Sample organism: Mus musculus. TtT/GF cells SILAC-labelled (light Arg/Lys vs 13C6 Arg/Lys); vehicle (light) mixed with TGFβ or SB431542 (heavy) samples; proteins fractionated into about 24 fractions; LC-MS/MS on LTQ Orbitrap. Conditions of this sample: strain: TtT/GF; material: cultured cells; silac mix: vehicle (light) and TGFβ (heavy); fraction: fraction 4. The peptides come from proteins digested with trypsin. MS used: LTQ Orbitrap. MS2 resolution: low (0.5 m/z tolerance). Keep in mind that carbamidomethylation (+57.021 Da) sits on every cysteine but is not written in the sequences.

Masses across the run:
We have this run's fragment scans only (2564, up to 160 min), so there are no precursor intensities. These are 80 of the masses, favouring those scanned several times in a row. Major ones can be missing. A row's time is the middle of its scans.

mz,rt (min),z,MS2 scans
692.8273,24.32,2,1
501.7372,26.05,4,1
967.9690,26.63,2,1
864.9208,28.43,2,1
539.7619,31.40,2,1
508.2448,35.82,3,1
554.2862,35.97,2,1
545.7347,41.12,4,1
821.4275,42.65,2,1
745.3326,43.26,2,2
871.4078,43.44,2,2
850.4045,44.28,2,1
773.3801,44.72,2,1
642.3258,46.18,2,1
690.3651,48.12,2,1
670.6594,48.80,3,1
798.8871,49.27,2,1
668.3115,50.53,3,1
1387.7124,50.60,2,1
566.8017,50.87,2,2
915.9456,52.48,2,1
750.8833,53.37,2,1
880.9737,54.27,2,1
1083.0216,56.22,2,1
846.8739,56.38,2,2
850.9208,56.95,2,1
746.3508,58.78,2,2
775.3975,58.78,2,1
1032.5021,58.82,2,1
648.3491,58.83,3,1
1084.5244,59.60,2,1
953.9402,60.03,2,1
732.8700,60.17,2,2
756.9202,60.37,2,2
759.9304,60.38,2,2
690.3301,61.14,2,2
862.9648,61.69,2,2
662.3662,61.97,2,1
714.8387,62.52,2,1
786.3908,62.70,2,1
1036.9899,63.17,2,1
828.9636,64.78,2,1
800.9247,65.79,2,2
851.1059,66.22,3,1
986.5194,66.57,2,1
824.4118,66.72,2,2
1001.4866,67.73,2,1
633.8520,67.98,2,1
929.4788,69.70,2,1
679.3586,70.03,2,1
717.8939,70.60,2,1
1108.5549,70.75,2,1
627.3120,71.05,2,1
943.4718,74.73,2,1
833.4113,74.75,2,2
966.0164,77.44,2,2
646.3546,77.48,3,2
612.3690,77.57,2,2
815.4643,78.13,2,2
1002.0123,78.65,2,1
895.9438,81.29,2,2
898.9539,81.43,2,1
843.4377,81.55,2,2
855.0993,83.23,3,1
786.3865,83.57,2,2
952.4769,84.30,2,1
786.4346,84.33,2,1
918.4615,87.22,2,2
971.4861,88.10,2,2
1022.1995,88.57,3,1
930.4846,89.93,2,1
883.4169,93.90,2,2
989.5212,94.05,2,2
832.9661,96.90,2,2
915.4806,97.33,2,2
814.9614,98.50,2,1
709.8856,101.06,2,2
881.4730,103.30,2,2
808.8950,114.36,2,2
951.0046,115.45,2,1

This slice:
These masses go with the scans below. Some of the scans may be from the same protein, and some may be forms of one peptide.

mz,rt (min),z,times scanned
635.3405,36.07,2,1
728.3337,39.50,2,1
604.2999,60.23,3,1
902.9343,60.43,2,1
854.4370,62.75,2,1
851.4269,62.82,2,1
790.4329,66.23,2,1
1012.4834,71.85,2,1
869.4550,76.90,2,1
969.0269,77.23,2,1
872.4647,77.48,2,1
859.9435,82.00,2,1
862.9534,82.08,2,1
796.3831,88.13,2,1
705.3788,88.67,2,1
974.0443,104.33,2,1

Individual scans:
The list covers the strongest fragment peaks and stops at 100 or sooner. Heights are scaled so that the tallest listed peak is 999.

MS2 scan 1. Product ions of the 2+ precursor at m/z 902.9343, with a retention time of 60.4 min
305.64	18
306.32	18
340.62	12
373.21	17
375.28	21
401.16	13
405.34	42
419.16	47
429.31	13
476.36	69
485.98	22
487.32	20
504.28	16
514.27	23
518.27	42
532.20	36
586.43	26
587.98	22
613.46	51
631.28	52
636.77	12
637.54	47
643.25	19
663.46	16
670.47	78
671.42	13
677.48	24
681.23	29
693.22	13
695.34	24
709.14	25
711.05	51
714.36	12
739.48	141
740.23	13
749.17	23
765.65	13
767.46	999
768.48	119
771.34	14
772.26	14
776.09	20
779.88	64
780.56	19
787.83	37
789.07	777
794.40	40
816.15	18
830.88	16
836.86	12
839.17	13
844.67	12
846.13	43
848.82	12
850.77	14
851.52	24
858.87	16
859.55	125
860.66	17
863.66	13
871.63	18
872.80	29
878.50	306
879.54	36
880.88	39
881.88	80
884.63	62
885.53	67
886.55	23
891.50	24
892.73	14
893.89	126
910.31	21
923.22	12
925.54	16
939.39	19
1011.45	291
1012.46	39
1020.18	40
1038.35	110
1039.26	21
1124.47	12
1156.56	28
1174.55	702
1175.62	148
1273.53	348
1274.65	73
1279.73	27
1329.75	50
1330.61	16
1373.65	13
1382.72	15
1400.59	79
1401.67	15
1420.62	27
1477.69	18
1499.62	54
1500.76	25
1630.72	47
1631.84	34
Assignments: 405.34 (y3 +VMR), 476.36 (y4 +A), 670.47 (y6 +GH), 767.46 (y7 +P), 1011.45 (y9 +DE), 1174.55 (y10 +Y), 587.98 (y10(2+)), 1273.53 (y11 +V), 637.54 (y11(2+)), 1420.62 (y12 +F), 711.05 (y12(2+)), 739.48 (y13(2+) +G), 789.07 (y14(2+) +V), 532.20 (b5), 631.28 (b6 +V), 794.40 (b7 +Y), 1038.35 (b9 +DE), 1329.75 (b12 +PGH), 1400.59 (b13 +A), 1499.62 (b14 +V), 1630.72 (b15 +M), 1156.56 (y10-18), 514.27 (b5-18), 891.50 (b8-18), 893.89 (p-18(2+)), 671.42 (y6 isotope), 768.48 (y7 isotope), 1012.46 (y9 isotope), 1039.26 (b9 isotope), 1175.62 (y10 isotope), 1274.65 (y11 isotope), 1330.61 (b12 isotope), 1401.67 (b13 isotope), 1500.76 (b14 isotope), 1631.84 (b15 isotope)
Proposed peptide: IDVGFVYDEPGHAVMR (99%)
Source protein: Myoferlin (Myof, Q69ZN7)

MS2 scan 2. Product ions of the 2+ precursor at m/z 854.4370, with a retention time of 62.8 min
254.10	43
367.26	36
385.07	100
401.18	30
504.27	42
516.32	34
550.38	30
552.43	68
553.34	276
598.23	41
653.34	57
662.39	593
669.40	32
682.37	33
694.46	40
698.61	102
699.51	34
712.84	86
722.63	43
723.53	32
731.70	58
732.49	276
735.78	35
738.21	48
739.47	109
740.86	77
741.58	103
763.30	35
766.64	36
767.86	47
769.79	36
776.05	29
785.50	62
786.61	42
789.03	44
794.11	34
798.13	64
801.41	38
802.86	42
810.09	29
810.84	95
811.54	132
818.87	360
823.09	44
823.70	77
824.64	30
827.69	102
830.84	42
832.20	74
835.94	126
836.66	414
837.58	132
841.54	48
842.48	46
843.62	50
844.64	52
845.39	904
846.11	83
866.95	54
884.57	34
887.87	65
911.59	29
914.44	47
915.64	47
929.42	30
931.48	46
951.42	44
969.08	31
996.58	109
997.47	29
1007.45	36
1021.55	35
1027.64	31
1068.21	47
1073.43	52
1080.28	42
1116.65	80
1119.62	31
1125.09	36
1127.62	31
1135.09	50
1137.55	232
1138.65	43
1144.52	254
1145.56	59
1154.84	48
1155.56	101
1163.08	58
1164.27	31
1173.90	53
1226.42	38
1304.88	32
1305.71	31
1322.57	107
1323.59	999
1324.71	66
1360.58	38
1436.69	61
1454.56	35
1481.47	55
Assignments: 254.10 (y2 +TK[+6.0201]), 553.34 (y5 +PAM), 739.47 (y6 +W), 996.58 (y8 +EQ), 1323.59 (y11 +PTE), 662.39 (y11(2+)), 712.84 (y12(2+) +T), 741.58 (y13(2+) +G), 841.54 (b8), 1155.56 (b10 +QW), 1454.56 (b13 +PAM), 732.49 (y13-18(2+)), 694.46 (b7-18), 951.42 (b9-18), 1137.55 (b10-18), 1436.69 (b13-18), 385.07 (y3 or b4), 845.39 (p-18(2+)), 997.47 (y8 isotope), 1324.71 (y11 isotope)
Proposed peptide: LLGTPTEEQWPAMTK[+6.0201] (99%)
Source protein: Cyclin-dependent kinase 5 (Cdk5, P49615)

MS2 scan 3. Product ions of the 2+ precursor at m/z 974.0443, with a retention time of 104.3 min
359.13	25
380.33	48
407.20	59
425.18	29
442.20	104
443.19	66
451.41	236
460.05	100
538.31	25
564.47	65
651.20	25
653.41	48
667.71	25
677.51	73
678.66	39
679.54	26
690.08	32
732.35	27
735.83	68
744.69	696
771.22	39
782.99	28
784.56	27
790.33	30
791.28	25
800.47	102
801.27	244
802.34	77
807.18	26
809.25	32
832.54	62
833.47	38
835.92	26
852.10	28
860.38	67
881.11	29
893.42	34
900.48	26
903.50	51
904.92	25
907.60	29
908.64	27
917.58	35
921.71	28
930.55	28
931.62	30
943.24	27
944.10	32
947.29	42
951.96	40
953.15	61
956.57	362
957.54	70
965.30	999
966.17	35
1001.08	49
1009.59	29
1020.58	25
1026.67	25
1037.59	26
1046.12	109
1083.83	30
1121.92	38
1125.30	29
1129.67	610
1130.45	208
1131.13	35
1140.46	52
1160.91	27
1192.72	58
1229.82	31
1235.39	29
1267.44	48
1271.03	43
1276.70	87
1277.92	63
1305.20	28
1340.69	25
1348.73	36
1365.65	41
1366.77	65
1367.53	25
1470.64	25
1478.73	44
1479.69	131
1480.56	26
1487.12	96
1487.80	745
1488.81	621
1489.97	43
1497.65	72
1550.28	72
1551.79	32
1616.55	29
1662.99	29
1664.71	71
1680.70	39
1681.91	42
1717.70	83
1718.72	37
Assignments: 380.33 (y3 +INK[+6.0201]), 451.41 (y4 +A), 564.47 (y5 +I), 677.51 (y6 +L), 903.50 (y8 +IL), 1129.67 (y10 +PE), 1276.70 (y11 +F), 1487.80 (y13 +PN), 744.69 (y13(2+)), 1717.70 (y15 +TE), 460.05 (b4), 1680.70 (b15), 442.20 (b4-18), 801.27 (b7-17), 1140.46 (b10-17), 1365.65 (b12-18), 1478.73 (b13-18), 1479.69 (b13-17), 965.30 (p-18(2+)), 678.66 (y6 isotope), 802.34 (b7-17 isotope), 1480.56 (b13-17 isotope), 1488.81 (y13 isotope), 1718.72 (y15 isotope)
Proposed peptide: QTTEPNFPEILLIAINK[+6.0201] (99%)
Source protein: Unconventional myosin-VIIa (Myo7a, P97479)

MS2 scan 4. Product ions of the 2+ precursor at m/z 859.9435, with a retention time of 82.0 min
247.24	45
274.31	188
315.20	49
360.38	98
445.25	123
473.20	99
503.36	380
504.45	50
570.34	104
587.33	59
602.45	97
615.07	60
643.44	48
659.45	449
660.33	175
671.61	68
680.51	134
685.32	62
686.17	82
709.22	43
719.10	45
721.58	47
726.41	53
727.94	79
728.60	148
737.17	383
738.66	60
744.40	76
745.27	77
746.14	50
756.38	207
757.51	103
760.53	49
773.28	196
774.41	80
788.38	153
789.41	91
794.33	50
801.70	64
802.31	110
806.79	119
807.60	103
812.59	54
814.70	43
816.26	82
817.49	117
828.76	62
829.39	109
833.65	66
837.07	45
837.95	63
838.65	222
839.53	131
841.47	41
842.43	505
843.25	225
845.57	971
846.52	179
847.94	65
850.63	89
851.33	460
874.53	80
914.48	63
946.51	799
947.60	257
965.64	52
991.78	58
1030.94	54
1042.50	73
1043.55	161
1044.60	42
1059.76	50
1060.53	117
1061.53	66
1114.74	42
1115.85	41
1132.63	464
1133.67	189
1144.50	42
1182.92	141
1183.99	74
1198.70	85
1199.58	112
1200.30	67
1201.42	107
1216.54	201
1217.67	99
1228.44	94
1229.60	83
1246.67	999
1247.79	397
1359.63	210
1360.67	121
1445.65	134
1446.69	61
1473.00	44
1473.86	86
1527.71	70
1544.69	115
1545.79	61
Assignments: 274.31 (y2 +VR), 503.36 (y4 +ND), 602.45 (y5 +V), 659.45 (y6 +G), 788.38 (y7 +E), 845.57 (y8 +G), 946.51 (y9 +T), 1132.63 (y10 +W), 1246.67 (y11 +N), 1359.63 (y12 +I), 680.51 (y12(2+)), 737.17 (y13(2+) +L), 247.24 (b2 +FV), 360.38 (b3 +L), 587.33 (b5 +IN), 874.53 (b7 +WT), 1060.53 (b9 +GE), 1445.65 (b13), 1114.74 (y10-18), 570.34 (b5-17), 914.48 (b8-17), 1043.55 (b9-17), 1198.70 (b11-18), 851.33 (p-18(2+)), 504.45 (y4 isotope), 660.33 (y6 isotope), 789.41 (y7 isotope), 846.52 (y8 isotope), 947.60 (y9 isotope), 1044.60 (b9-17 isotope), 1061.53 (b9 isotope), 1133.67 (y10 isotope), 1247.79 (y11 isotope), 1360.67 (y12 isotope), 1446.69 (b13 isotope)
Proposed peptide: FVLINWTGEGVNDVR (99%)
Source protein: Drebrin-like protein (Dbnl, Q62418)

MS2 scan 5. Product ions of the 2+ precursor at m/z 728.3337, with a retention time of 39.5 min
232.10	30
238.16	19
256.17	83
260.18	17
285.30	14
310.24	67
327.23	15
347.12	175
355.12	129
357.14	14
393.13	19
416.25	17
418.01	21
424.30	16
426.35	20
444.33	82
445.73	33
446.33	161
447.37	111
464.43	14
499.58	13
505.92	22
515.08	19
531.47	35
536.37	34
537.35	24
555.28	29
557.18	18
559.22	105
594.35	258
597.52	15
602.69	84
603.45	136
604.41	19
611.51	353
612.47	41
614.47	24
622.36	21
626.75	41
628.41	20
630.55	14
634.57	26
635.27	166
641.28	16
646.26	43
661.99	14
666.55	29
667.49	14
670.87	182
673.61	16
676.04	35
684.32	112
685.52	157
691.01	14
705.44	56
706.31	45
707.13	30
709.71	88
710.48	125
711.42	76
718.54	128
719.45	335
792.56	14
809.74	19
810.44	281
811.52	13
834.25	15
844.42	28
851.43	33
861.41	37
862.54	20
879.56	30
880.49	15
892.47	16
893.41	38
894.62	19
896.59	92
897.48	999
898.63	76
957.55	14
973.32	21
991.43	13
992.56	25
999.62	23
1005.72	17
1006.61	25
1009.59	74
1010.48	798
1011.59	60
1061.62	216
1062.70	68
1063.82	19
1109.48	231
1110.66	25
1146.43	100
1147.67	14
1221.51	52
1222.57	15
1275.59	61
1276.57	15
Assignments: 310.24 (y2 +ER[+6.0201]), 594.35 (y4 +FH), 810.44 (y6 +SE), 897.48 (y7 +S), 1010.48 (y8 +I), 505.92 (y8(2+)), 1109.48 (y9 +V), 555.28 (y9(2+)), 635.27 (y10(2+) +C), 670.87 (y11(2+) +A), 347.12 (b3 +DAC), 446.33 (b4 +V), 559.22 (b5 +I), 646.26 (b6 +S), 1009.59 (b9 +SEF), 1146.43 (b10 +H), 1275.59 (b11 +E), 879.56 (y7-18), 992.56 (y8-18), 628.41 (b6-18), 844.42 (b8-18), 719.45 (p-18(2+)), 811.52 (y6 isotope), 898.63 (y7 isotope), 1011.59 (y8 isotope), 1110.66 (y9 isotope), 1276.57 (b11 isotope)
Proposed peptide: DACVISSEFHER[+6.0201] (99%)
Source protein: Transmembrane 9 superfamily member 2 (Tm9sf2, P58021)

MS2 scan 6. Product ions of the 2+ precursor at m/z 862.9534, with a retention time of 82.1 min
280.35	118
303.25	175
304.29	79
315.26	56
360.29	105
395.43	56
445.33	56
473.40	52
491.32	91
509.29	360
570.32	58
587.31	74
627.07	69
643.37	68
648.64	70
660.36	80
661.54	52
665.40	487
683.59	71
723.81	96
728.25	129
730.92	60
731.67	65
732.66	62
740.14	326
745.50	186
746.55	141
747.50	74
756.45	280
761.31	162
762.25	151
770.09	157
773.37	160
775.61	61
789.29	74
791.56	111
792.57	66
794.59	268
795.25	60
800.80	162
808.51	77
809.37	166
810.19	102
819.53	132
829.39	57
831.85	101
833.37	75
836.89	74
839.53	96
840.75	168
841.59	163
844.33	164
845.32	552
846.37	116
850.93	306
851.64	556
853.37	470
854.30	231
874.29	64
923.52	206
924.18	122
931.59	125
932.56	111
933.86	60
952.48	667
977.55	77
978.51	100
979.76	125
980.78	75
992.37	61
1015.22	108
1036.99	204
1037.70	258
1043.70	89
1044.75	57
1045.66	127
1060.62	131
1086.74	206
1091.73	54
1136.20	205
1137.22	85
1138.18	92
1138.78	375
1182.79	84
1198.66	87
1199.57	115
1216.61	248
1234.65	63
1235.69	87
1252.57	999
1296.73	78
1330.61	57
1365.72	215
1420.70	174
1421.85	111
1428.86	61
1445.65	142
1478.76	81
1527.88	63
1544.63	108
Compared with scan 4, the neutral mass is about 6.02 Da heavier. The peaks in common include scan 4's b3, b5, b9 and b13. Shifted by that mass: that scan's y2 to 280.35, y4 to 509.29, y6 to 665.40, y8 to 851.64, y9 to 952.48.
Assignments: 280.35 (y2 +VR[+6.0201]), 395.43 (y3 +D), 509.29 (y4 +N), 665.40 (y6 +GV), 851.64 (y8 +GE), 952.48 (y9 +T), 1138.78 (y10 +W), 1252.57 (y11 +N), 627.07 (y11(2+)), 1365.72 (y12 +I), 683.59 (y12(2+)), 1478.76 (y13 +L), 740.14 (y13(2+)), 360.29 (b3 +FVL), 473.40 (b4 +I), 587.31 (b5 +N), 773.37 (b6 +W), 931.59 (b8 +TG), 1060.62 (b9 +E), 1216.61 (b11 +GV), 1330.61 (b12 +N), 1445.65 (b13 +D), 491.32 (y4-18), 833.37 (y8-18), 1234.65 (y11-18), 730.92 (y13-18(2+)), 570.32 (b5-17), 756.45 (b6-17), 1198.66 (b11-18), 1199.57 (b11-17), 1527.88 (b14-17), 445.33 (a4), 745.50 (a6)
Proposed peptide: FVLINWTGEGVNDVR[+6.0201] (99%)
Source protein: Drebrin-like protein (Dbnl, Q62418)

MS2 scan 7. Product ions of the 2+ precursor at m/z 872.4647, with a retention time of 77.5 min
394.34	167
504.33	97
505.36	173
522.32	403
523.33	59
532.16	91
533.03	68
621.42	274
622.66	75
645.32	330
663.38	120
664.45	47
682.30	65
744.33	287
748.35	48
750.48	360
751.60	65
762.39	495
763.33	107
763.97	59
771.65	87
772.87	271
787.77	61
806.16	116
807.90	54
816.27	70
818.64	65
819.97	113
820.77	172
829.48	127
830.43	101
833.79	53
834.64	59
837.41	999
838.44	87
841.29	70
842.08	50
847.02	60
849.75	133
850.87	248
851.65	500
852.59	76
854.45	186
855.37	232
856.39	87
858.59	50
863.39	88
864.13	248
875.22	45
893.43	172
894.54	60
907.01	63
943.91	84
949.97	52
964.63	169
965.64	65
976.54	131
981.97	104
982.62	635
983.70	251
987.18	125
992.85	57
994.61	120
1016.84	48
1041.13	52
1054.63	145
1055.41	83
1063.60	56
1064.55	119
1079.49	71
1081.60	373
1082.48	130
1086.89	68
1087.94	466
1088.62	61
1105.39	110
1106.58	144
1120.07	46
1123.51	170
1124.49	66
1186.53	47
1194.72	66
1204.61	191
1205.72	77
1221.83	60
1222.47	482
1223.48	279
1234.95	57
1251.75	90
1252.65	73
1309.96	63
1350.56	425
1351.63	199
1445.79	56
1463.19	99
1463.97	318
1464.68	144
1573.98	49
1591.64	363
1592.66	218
Assignments: 394.34 (y3 +IQK[+6.0201]), 522.32 (y4 +Q), 621.42 (y5 +V), 750.48 (y6 +E), 851.65 (y7 +T), 982.62 (y8 +M), 1081.60 (y9 +V), 1194.72 (y10 +L), 1251.75 (y11 +G), 663.38 (b6), 762.39 (b7 +V), 893.43 (b8 +M), 994.61 (b9 +T), 1123.51 (b10 +E), 1222.47 (b11 +V), 1350.56 (b12 +Q), 1463.97 (b13 +I), 1591.64 (b14 +Q), 504.33 (y4-18), 505.36 (y4-17), 1063.60 (y9-18), 1064.55 (y9-17), 532.16 (b5-18), 645.32 (b6-18), 744.33 (b7-18), 976.54 (b9-18), 1105.39 (b10-18), 1204.61 (b11-18), 1445.79 (b13-18), 863.39 (p-18(2+)), 523.33 (y4 isotope), 664.45 (b6 isotope), 751.60 (y6 isotope), 763.33 (b7 isotope), 852.59 (y7 isotope), 894.54 (b8 isotope), 983.70 (y8 isotope), 1082.48 (y9 isotope), 1124.49 (b10 isotope), 1205.72 (b11-18 isotope), 1223.48 (b11 isotope), 1252.65 (y11 isotope), 1351.63 (b12 isotope), 1592.66 (b14 isotope)
Proposed peptide: SLYEGLVMTEVQIQK[+6.0201] (99%)
Source protein: GrpE protein homolog 1, mitochondrial (Grpel1, Q99LP6)

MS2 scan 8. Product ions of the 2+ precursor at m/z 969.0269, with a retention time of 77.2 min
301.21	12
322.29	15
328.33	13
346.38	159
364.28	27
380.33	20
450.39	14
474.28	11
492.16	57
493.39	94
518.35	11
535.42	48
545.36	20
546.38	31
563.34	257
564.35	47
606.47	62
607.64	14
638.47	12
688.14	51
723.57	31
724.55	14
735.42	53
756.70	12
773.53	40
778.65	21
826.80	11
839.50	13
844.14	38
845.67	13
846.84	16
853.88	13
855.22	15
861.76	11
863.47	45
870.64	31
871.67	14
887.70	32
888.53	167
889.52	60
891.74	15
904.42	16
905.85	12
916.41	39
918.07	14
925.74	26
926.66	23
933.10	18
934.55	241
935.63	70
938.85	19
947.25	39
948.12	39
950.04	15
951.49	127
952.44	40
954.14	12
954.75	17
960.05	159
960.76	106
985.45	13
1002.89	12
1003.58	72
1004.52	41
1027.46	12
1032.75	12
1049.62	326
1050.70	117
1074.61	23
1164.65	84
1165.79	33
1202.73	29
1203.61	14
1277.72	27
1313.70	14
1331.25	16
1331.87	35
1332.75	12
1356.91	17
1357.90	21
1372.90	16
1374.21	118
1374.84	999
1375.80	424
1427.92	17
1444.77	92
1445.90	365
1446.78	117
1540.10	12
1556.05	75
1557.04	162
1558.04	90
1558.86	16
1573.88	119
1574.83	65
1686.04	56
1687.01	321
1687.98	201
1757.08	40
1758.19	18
Assignments: 380.33 (y3 +QAR[+6.0201]), 493.39 (y4 +L), 606.47 (y5 +I), 735.42 (y6 +E), 863.47 (y7 +Q), 934.55 (y8 +A), 1049.62 (y9 +D), 1164.65 (y10 +D), 1277.72 (y11 +L), 1374.84 (y12 +P), 688.14 (y12(2+)), 1445.90 (y13 +A), 723.57 (y13(2+)), 1573.88 (y14 +Q), 1687.01 (y15 +L), 844.14 (y15(2+)), 364.28 (b3 +HLL), 563.34 (b5 +QA), 773.53 (b7 +PL), 888.53 (b8 +D), 1003.58 (b9 +D), 1074.61 (b10 +A), 1202.73 (b11 +Q), 1331.87 (b12 +E), 1444.77 (b13 +I), 1686.04 (b15 +LQ), 1757.08 (b16 +A), 1357.90 (y12-17), 346.38 (b3-18), 546.38 (b5-17), 535.42 (a5), 960.05 (p-18(2+)), 564.35 (b5 isotope), 607.64 (y5 isotope), 889.52 (b8 isotope), 935.63 (y8 isotope), 1004.52 (b9 isotope), 1050.70 (y9 isotope), 1165.79 (y10 isotope), 1203.61 (b11 isotope), 1332.75 (b12 isotope), 1375.80 (y12 isotope), 1446.78 (y13 isotope), 1574.83 (y14 isotope), 1687.98 (y15 isotope), 1758.19 (b16 isotope)
Proposed peptide: HLLQAPLDDAQEILQAR[+6.0201] (99%)
Source protein: Protein transport protein Sec23B (Sec23b, Q9D662)

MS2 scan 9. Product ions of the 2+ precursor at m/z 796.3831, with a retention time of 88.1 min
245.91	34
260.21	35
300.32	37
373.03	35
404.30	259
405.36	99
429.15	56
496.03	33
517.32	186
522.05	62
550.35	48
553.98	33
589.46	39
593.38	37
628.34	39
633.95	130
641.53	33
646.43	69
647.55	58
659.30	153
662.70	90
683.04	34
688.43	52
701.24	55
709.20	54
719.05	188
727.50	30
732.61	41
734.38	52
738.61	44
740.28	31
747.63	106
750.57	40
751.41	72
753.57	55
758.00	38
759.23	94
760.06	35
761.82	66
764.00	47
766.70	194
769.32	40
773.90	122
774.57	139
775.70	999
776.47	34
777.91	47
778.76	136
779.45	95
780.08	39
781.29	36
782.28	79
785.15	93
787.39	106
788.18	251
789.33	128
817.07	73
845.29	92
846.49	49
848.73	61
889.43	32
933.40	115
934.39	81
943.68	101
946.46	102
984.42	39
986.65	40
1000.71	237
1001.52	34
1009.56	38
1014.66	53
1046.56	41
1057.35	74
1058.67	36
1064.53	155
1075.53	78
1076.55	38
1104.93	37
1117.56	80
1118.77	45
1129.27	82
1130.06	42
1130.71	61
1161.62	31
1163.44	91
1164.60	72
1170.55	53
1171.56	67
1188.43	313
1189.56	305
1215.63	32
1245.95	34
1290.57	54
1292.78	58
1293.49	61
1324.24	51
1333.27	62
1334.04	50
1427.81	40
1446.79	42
Assignments: 404.30 (y3 +PCK), 517.32 (y4 +L), 646.43 (y5 +E), 747.63 (y6 +T), 933.40 (y7 +W), 1064.53 (y8 +M), 1163.44 (y9 +V), 300.32 (b2 +LW), 429.15 (b3 +E), 659.30 (b5 +VM), 845.29 (b6 +W), 946.46 (b7 +T), 1075.53 (b8 +E), 1188.43 (b9 +L), 628.34 (y5-18), 1046.56 (y8-18), 1170.55 (b9-18), 1427.81 (b11-18), 787.39 (p-18(2+)), 405.36 (y3 isotope), 846.49 (b6 isotope), 934.39 (y7 isotope), 1076.55 (b8 isotope), 1164.60 (y9 isotope)
Proposed peptide: LWEVMWTELPCK (99%)
Source protein: TBC1 domain family member 15 (Tbc1d15, Q9CXF4)

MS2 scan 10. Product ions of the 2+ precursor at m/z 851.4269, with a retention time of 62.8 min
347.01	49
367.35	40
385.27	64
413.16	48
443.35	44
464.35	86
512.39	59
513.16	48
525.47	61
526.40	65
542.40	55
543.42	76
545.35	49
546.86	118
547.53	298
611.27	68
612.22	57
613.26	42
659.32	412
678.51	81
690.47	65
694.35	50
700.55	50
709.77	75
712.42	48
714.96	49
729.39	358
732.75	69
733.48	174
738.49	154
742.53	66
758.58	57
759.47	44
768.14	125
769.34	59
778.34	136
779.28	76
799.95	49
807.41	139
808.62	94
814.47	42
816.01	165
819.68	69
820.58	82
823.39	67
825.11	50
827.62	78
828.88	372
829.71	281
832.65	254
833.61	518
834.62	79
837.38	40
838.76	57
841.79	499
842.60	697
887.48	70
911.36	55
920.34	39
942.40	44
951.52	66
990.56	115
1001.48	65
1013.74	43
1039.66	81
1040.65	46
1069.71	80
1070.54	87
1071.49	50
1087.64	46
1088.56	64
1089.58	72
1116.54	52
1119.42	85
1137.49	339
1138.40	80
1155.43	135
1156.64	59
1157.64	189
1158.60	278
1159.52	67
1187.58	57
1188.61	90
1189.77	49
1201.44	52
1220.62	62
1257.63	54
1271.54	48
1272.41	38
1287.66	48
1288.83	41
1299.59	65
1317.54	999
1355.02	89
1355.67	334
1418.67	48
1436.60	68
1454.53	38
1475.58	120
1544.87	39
Compared with scan 2, the neutral mass is about 6.02 Da lighter. The peaks in common include that scan's b10. Shifted by that mass, divided by the ion's charge: that scan's y5 to 547.53, y6 to 733.48, y8 to 990.56, y11 to 1317.54, y11(2+) to 659.32.
Assignments: 547.53 (y5), 733.48 (y6 +W), 990.56 (y8 +EQ), 1119.42 (y9 +E), 1220.62 (y10 +T), 1317.54 (y11 +P), 659.32 (y11(2+)), 1418.67 (y12 +T), 1475.58 (y13 +G), 738.49 (y13(2+)), 385.27 (b4), 712.42 (b7 +PTE), 1155.43 (b10 +EQW), 1299.59 (y11-18), 729.39 (y13-18(2+)), 367.35 (b4-18), 464.35 (b5-18), 694.35 (b7-18), 823.39 (b8-18), 951.52 (b9-18), 1137.49 (b10-18), 1436.60 (b13-18), 842.60 (p-18(2+)), 1138.40 (b10-18 isotope)
Proposed peptide: LLGTPTEEQWPAMTK (99%)
Source protein: Cyclin-dependent kinase 5 (Cdk5, P49615)

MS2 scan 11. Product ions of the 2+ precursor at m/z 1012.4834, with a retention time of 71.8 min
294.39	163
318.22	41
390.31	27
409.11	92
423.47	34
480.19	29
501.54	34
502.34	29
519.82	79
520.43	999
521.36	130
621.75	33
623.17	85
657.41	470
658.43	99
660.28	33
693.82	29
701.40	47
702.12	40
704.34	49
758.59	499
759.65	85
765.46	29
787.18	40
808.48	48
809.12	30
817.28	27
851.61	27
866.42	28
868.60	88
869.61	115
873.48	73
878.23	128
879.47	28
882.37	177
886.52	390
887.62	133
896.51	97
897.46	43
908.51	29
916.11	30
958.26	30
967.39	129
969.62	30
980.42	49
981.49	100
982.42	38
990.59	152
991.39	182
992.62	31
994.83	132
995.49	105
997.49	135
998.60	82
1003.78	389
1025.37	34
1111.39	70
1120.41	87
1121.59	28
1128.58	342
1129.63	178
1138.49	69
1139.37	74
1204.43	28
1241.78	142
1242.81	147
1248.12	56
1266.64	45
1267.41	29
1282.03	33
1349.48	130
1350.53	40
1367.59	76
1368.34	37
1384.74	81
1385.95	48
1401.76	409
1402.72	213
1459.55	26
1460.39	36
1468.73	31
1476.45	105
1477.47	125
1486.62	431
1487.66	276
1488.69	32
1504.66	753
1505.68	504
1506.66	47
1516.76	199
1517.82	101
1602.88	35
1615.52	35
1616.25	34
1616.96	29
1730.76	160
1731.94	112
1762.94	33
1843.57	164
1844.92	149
Assignments: 294.39 (y2 +IR[+6.0201]), 520.43 (y4 +PE), 657.41 (y5 +H), 758.59 (y6 +T), 886.52 (y7 +Q), 1128.58 (y9 +IE), 1241.78 (y10 +L), 1401.76 (y11 +C), 701.40 (y11(2+)), 1516.76 (y12 +D), 808.48 (y13(2+) +V), 1762.94 (y14 +F), 409.11 (b3 +TCF), 623.17 (b5 +VD), 896.51 (b7 +CL), 1138.49 (b9 +IE), 1266.64 (b10 +Q), 1367.59 (b11 +T), 1504.66 (b12 +H), 1730.76 (b14 +PE), 997.49 (y8-18), 1384.74 (y11-17), 991.39 (b8-18), 1486.62 (b12-18), 480.19 (a4), 981.49 (a8), 1003.78 (p-18(2+)), 521.36 (y4 isotope), 658.43 (y5 isotope), 759.65 (y6 isotope), 887.62 (y7 isotope), 897.46 (b7 isotope), 998.60 (y8-18 isotope), 1129.63 (y9 isotope), 1402.72 (y11 isotope), 1505.68 (b12 isotope), 1517.82 (y12 isotope), 1731.94 (b14 isotope)
Proposed peptide: TCFVDCLIEQTHPEIR[+6.0201] (99%)
Source protein: 116 kDa U5 small nuclear ribonucleoprotein component (Eftud2, O08810)

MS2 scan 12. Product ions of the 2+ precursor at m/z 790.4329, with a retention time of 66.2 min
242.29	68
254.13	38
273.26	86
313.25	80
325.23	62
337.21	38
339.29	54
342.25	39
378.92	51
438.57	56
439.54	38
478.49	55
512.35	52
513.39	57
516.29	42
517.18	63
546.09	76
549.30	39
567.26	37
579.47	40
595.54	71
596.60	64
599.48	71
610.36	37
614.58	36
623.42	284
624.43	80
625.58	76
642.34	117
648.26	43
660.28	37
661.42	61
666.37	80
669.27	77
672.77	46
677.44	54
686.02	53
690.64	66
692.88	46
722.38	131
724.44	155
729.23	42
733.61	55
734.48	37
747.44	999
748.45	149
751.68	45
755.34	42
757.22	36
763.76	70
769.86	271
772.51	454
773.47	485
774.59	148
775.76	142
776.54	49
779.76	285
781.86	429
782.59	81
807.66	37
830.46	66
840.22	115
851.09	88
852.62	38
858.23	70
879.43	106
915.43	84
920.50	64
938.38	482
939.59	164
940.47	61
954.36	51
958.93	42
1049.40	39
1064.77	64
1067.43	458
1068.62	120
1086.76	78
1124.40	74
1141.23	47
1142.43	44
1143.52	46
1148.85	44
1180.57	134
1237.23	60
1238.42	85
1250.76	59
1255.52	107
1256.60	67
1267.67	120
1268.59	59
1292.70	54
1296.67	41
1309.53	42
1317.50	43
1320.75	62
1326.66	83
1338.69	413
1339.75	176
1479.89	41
Assignments: 254.13 (y2 +TK[+6.0201]), 325.23 (y3 +A), 623.42 (y6 +NAL), 722.38 (y7 +V), 938.38 (y9 +SE), 1067.43 (y10 +E), 1180.57 (y11 +L), 1267.67 (y12 +S), 1338.69 (y13 +A), 313.25 (b3 +LQA), 513.39 (b5 +SL), 642.34 (b6 +E), 729.23 (b7 +S), 858.23 (b8 +E), 1255.52 (b12), 1326.66 (b13 +A), 920.50 (y9-18), 1049.40 (y10-18), 1320.75 (y13-18), 840.22 (b8-18), 1124.40 (b11-18), 1238.42 (b12-17), 1309.53 (b13-17), 1068.62 (y10 isotope), 1256.60 (b12 isotope), 1268.59 (y12 isotope), 1339.75 (y13 isotope)
Proposed peptide: LQASLESEVNALATK[+6.0201] (99%)
Source protein: Ankycorbin (Rai14, Q9EP71)

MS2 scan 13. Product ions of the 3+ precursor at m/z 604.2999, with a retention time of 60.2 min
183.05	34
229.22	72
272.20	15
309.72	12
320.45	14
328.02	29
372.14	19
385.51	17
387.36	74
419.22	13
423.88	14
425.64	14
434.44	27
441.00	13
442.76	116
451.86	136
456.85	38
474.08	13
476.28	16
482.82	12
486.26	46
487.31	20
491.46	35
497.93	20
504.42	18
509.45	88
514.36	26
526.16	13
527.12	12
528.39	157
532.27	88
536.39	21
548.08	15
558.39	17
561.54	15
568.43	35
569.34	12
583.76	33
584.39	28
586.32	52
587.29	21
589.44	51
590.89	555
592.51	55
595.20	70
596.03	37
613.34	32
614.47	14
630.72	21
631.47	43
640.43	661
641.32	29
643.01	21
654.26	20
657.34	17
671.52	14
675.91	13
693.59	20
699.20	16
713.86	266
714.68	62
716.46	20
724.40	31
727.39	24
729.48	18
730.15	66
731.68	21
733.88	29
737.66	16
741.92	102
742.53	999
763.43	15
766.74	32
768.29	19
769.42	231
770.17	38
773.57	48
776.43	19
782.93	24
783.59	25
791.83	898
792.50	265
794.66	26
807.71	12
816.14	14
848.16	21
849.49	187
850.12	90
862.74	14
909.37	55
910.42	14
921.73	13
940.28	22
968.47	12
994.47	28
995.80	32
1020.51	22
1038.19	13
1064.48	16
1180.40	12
Compared with scan 1, the neutral mass is about 6.02 Da heavier. Shared peaks include scan 1's b5. Moved by the same mass, divided by the ion's charge: scan 1's y7 to 773.57, y10(2+) to 590.89, y11(2+) to 640.43, y12(2+) to 713.86, y13(2+) to 742.53.
Assignments: 773.57 (y7), 451.86 (y8(2+) +E), 509.45 (y9(2+) +D), 590.89 (y10(2+) +Y), 640.43 (y11(2+) +V), 713.86 (y12(2+) +F), 742.53 (y13(2+) +G), 791.83 (y14(2+) +V), 528.39 (y14(3+)), 849.49 (y15(2+) +D), 229.22 (b2 +ID), 532.27 (b5 +VGF), 909.37 (b8 +VYD), 568.43 (b10(2+) +EP), 442.76 (y8-18(2+)), 514.36 (b5-18), 613.34 (b6-18), 1020.51 (b9-18), 614.47 (b6-18 isotope), 910.42 (b8 isotope)
Proposed peptide: IDVGFVYDEPGHAVMR[+6.0201] (99%)
Source protein: Myoferlin (Myof, Q69ZN7)

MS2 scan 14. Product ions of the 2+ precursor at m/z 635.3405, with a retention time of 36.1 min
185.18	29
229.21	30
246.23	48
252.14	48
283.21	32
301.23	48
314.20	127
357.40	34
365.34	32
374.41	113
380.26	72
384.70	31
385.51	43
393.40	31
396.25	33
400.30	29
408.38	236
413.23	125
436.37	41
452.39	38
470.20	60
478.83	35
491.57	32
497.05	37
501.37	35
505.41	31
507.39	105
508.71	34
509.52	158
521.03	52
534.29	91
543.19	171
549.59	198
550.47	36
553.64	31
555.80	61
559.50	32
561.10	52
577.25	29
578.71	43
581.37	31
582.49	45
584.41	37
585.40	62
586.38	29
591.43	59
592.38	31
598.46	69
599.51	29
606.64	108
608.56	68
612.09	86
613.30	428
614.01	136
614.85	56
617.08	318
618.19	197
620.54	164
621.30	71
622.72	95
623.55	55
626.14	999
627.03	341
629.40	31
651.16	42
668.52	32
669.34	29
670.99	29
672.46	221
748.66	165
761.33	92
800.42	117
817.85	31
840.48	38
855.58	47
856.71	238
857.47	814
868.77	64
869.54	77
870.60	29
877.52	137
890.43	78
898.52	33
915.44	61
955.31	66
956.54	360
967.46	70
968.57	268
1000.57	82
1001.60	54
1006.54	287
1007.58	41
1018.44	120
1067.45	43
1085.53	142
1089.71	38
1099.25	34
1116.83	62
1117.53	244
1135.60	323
Assignments: 252.14 (y2 +VK[+6.0201]), 380.26 (y3 +Q), 509.52 (y4 +E), 672.46 (y5 +Y), 800.42 (y6 +Q), 857.47 (y7 +G), 956.54 (y8 +V), 1085.53 (y9 +E), 185.18 (b2 +LA), 314.20 (b3 +E), 413.23 (b4 +V), 470.20 (b5 +G), 598.46 (b6 +Q), 761.33 (b7 +Y), 890.43 (b8 +E), 1018.44 (b9 +Q), 1117.53 (b10 +V), 840.48 (y7-17), 534.29 (y9-18(2+)), 581.37 (b6-17), 1000.57 (b9-18), 626.14 (p-18(2+)), 599.51 (b6 isotope)
Proposed peptide: LAEVGQYEQVK[+6.0201] (99%)
Source protein: CCR4-NOT transcription complex subunit 1 (Cnot1, Q6ZQ08)

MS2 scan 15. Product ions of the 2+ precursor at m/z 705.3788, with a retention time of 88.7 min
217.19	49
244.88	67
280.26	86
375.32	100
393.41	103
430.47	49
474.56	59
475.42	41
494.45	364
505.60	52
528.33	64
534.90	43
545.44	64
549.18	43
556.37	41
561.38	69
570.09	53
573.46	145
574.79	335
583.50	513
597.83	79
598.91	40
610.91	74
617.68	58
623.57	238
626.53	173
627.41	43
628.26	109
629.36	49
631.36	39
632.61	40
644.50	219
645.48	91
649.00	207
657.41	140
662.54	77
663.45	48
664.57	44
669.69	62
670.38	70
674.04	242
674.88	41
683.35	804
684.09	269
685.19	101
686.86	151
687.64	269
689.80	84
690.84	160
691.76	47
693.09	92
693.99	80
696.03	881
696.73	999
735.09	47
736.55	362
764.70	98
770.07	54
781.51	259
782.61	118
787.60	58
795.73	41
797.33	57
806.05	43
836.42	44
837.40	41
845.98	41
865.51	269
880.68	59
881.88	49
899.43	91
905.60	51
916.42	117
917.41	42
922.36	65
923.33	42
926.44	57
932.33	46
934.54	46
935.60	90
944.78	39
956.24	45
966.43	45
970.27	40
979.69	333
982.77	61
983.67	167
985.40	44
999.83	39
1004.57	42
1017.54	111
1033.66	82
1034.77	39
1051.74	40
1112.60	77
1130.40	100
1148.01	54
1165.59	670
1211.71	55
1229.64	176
Assignments: 280.26 (y2 +VR[+6.0201]), 393.41 (y3 +L), 494.45 (y4 +T), 623.57 (y5 +E), 736.55 (y6 +L), 865.51 (y7 +E), 979.69 (y8 +N), 1165.59 (y9 +W), 583.50 (y9(2+)), 649.00 (y10(2+) +M), 545.44 (b4), 787.60 (b6 +EL), 916.42 (b7 +E), 1017.54 (b8 +T), 1130.40 (b9 +L), 1229.64 (b10 +V), 375.32 (y3-18), 528.33 (b4-17), 657.41 (b5-17), 899.43 (b7-17), 1112.60 (b9-18), 1211.71 (b10-18), 217.19 (a2), 696.73 (p-18(2+)), 917.41 (b7 isotope)
Proposed peptide: IMWNELETLVR[+6.0201] (99%)
Source protein: Integrator complex subunit 13 (IntS13, Q8QZV7)

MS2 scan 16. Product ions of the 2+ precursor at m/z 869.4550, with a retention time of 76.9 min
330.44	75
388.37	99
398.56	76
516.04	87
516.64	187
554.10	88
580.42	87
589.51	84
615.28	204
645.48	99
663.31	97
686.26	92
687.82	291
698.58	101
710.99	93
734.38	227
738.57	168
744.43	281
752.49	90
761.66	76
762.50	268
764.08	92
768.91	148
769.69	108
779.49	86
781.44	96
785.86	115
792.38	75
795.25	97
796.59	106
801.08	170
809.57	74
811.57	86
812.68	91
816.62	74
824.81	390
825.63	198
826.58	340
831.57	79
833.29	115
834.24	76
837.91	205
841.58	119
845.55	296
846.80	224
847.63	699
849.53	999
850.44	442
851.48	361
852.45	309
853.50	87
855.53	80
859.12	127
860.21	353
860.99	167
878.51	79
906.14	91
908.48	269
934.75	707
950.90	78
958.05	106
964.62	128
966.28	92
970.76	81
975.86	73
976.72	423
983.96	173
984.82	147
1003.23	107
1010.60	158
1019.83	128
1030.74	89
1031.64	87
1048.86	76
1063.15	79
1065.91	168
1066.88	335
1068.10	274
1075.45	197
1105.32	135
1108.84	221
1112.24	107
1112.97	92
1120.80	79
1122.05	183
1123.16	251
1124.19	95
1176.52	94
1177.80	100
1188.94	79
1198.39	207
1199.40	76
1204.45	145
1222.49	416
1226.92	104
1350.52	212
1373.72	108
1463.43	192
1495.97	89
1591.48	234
Compared with scan 7, the neutral mass is about 6.02 Da lighter. Shared peaks include that scan's b6, b7, b11 and b12. Shifted by that mass: that scan's y3 to 388.37, y5 to 615.28, y6 to 744.43, y7 to 845.55, y8 to 976.72.
Assignments: 388.37 (y3 +IQK), 615.28 (y5 +VQ), 744.43 (y6 +E), 845.55 (y7 +T), 976.72 (y8 +M), 1075.45 (y9 +V), 687.82 (y12(2+) +EGL), 663.31 (b6), 762.50 (b7 +V), 1222.49 (b11), 1350.52 (b12 +Q), 1204.45 (b11-18), 860.21 (p-18(2+))
Proposed peptide: SLYEGLVMTEVQIQK (99%)
Source protein: GrpE protein homolog 1, mitochondrial (Grpel1, Q99LP6)

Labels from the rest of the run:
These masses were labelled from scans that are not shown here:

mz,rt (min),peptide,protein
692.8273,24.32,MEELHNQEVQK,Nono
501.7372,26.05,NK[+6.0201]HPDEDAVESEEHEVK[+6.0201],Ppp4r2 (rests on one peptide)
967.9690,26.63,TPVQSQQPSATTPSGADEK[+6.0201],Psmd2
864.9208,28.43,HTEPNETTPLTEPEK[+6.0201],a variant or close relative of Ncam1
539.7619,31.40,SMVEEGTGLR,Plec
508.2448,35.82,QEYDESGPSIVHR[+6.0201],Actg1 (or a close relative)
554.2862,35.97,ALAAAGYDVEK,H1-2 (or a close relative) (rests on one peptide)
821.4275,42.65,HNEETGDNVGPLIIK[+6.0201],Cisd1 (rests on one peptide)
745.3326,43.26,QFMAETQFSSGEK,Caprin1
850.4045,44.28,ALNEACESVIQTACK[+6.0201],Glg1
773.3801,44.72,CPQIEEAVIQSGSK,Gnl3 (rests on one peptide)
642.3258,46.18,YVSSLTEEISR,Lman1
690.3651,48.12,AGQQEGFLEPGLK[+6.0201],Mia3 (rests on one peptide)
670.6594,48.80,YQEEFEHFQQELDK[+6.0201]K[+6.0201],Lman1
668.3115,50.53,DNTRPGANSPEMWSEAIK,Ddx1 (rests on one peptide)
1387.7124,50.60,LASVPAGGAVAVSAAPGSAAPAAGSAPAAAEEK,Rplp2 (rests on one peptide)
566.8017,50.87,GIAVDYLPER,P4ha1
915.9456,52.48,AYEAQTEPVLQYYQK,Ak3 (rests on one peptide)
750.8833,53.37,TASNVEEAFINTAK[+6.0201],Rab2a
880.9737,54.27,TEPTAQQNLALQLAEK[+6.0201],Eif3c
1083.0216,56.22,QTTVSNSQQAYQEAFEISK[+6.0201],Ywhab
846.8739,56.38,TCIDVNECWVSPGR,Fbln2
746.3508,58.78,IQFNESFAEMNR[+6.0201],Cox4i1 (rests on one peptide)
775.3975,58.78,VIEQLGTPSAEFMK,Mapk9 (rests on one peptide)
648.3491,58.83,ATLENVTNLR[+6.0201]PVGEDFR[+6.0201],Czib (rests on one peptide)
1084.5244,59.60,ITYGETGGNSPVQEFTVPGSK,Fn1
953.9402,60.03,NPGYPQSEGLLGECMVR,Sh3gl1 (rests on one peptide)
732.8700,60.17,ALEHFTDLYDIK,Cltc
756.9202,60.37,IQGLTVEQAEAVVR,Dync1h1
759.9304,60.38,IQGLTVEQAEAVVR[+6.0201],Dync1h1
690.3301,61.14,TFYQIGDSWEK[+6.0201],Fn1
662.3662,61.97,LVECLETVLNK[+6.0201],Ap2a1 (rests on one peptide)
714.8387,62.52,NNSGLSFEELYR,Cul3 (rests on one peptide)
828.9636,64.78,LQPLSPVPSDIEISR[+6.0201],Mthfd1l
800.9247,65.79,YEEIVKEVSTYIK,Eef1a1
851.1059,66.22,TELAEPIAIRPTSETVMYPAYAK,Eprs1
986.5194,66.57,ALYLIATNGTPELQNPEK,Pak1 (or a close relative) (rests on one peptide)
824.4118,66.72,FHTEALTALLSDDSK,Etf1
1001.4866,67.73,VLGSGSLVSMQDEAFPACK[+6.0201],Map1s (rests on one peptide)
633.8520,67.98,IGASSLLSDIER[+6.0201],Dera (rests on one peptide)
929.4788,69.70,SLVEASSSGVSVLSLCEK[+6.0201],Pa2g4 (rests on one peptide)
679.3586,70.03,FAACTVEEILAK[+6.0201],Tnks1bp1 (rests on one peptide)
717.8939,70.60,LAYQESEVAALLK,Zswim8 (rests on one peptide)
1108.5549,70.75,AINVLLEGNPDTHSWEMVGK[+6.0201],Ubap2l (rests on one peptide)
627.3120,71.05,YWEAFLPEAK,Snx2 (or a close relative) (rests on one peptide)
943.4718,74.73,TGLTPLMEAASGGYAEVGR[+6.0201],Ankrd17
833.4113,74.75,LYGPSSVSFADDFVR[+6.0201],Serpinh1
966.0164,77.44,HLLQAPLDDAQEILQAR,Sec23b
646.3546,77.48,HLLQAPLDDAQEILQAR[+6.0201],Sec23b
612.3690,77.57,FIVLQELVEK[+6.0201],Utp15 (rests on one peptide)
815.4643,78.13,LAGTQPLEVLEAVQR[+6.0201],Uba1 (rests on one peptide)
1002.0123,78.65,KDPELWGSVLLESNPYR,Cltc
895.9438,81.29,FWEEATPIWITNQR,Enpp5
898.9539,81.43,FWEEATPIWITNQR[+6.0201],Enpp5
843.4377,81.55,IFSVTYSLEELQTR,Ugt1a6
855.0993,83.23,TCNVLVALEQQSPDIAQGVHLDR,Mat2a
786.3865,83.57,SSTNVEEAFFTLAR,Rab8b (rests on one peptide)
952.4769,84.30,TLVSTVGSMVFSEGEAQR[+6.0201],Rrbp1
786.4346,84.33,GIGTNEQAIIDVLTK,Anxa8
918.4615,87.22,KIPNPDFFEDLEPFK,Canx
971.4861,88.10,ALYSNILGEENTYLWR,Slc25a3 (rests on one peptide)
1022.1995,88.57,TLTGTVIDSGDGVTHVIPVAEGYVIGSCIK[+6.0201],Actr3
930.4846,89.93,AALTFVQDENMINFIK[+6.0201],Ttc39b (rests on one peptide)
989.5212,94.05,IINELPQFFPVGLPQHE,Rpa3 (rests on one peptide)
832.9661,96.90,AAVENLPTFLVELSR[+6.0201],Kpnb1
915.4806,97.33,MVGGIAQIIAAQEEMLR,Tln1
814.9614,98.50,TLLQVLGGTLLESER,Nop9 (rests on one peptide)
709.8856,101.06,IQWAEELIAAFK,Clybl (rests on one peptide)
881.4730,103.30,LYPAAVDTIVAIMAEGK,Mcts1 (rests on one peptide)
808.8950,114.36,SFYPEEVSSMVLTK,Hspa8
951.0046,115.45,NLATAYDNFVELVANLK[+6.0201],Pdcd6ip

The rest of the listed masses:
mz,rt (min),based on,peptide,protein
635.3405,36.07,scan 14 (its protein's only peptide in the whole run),LAEVGQYEQVK[+6.0201],Cnot1 (rests on one peptide)
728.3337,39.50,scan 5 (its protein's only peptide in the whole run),DACVISSEFHER[+6.0201],Tm9sf2 (rests on one peptide)
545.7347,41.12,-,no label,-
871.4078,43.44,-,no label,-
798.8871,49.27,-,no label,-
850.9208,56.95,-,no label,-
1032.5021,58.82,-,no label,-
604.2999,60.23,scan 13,IDVGFVYDEPGHAVMR[+6.0201],Myof
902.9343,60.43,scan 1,IDVGFVYDEPGHAVMR,Myof
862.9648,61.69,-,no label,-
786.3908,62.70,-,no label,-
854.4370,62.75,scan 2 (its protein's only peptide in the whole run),LLGTPTEEQWPAMTK[+6.0201],Cdk5 (rests on one peptide)
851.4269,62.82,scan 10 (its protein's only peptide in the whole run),LLGTPTEEQWPAMTK,Cdk5 (rests on one peptide)
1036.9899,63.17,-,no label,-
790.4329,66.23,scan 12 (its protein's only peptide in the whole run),LQASLESEVNALATK[+6.0201],Rai14 (rests on one peptide)
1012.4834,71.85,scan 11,TCFVDCLIEQTHPEIR[+6.0201],Eftud2
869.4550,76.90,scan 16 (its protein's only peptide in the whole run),SLYEGLVMTEVQIQK,Grpel1 (rests on one peptide)
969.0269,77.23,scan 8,HLLQAPLDDAQEILQAR[+6.0201],Sec23b
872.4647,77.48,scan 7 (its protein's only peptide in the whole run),SLYEGLVMTEVQIQK[+6.0201],Grpel1 (rests on one peptide)
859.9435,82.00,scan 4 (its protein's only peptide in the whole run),FVLINWTGEGVNDVR,Dbnl (rests on one peptide)
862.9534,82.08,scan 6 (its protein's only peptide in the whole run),FVLINWTGEGVNDVR[+6.0201],Dbnl (rests on one peptide)
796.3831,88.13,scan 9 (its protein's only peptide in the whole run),LWEVMWTELPCK,Tbc1d15 (rests on one peptide)
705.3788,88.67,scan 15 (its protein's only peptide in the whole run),IMWNELETLVR[+6.0201],IntS13 (rests on one peptide)
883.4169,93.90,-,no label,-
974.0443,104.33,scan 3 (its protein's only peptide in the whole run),QTTEPNFPEILLIAINK[+6.0201],Myo7a (rests on one peptide)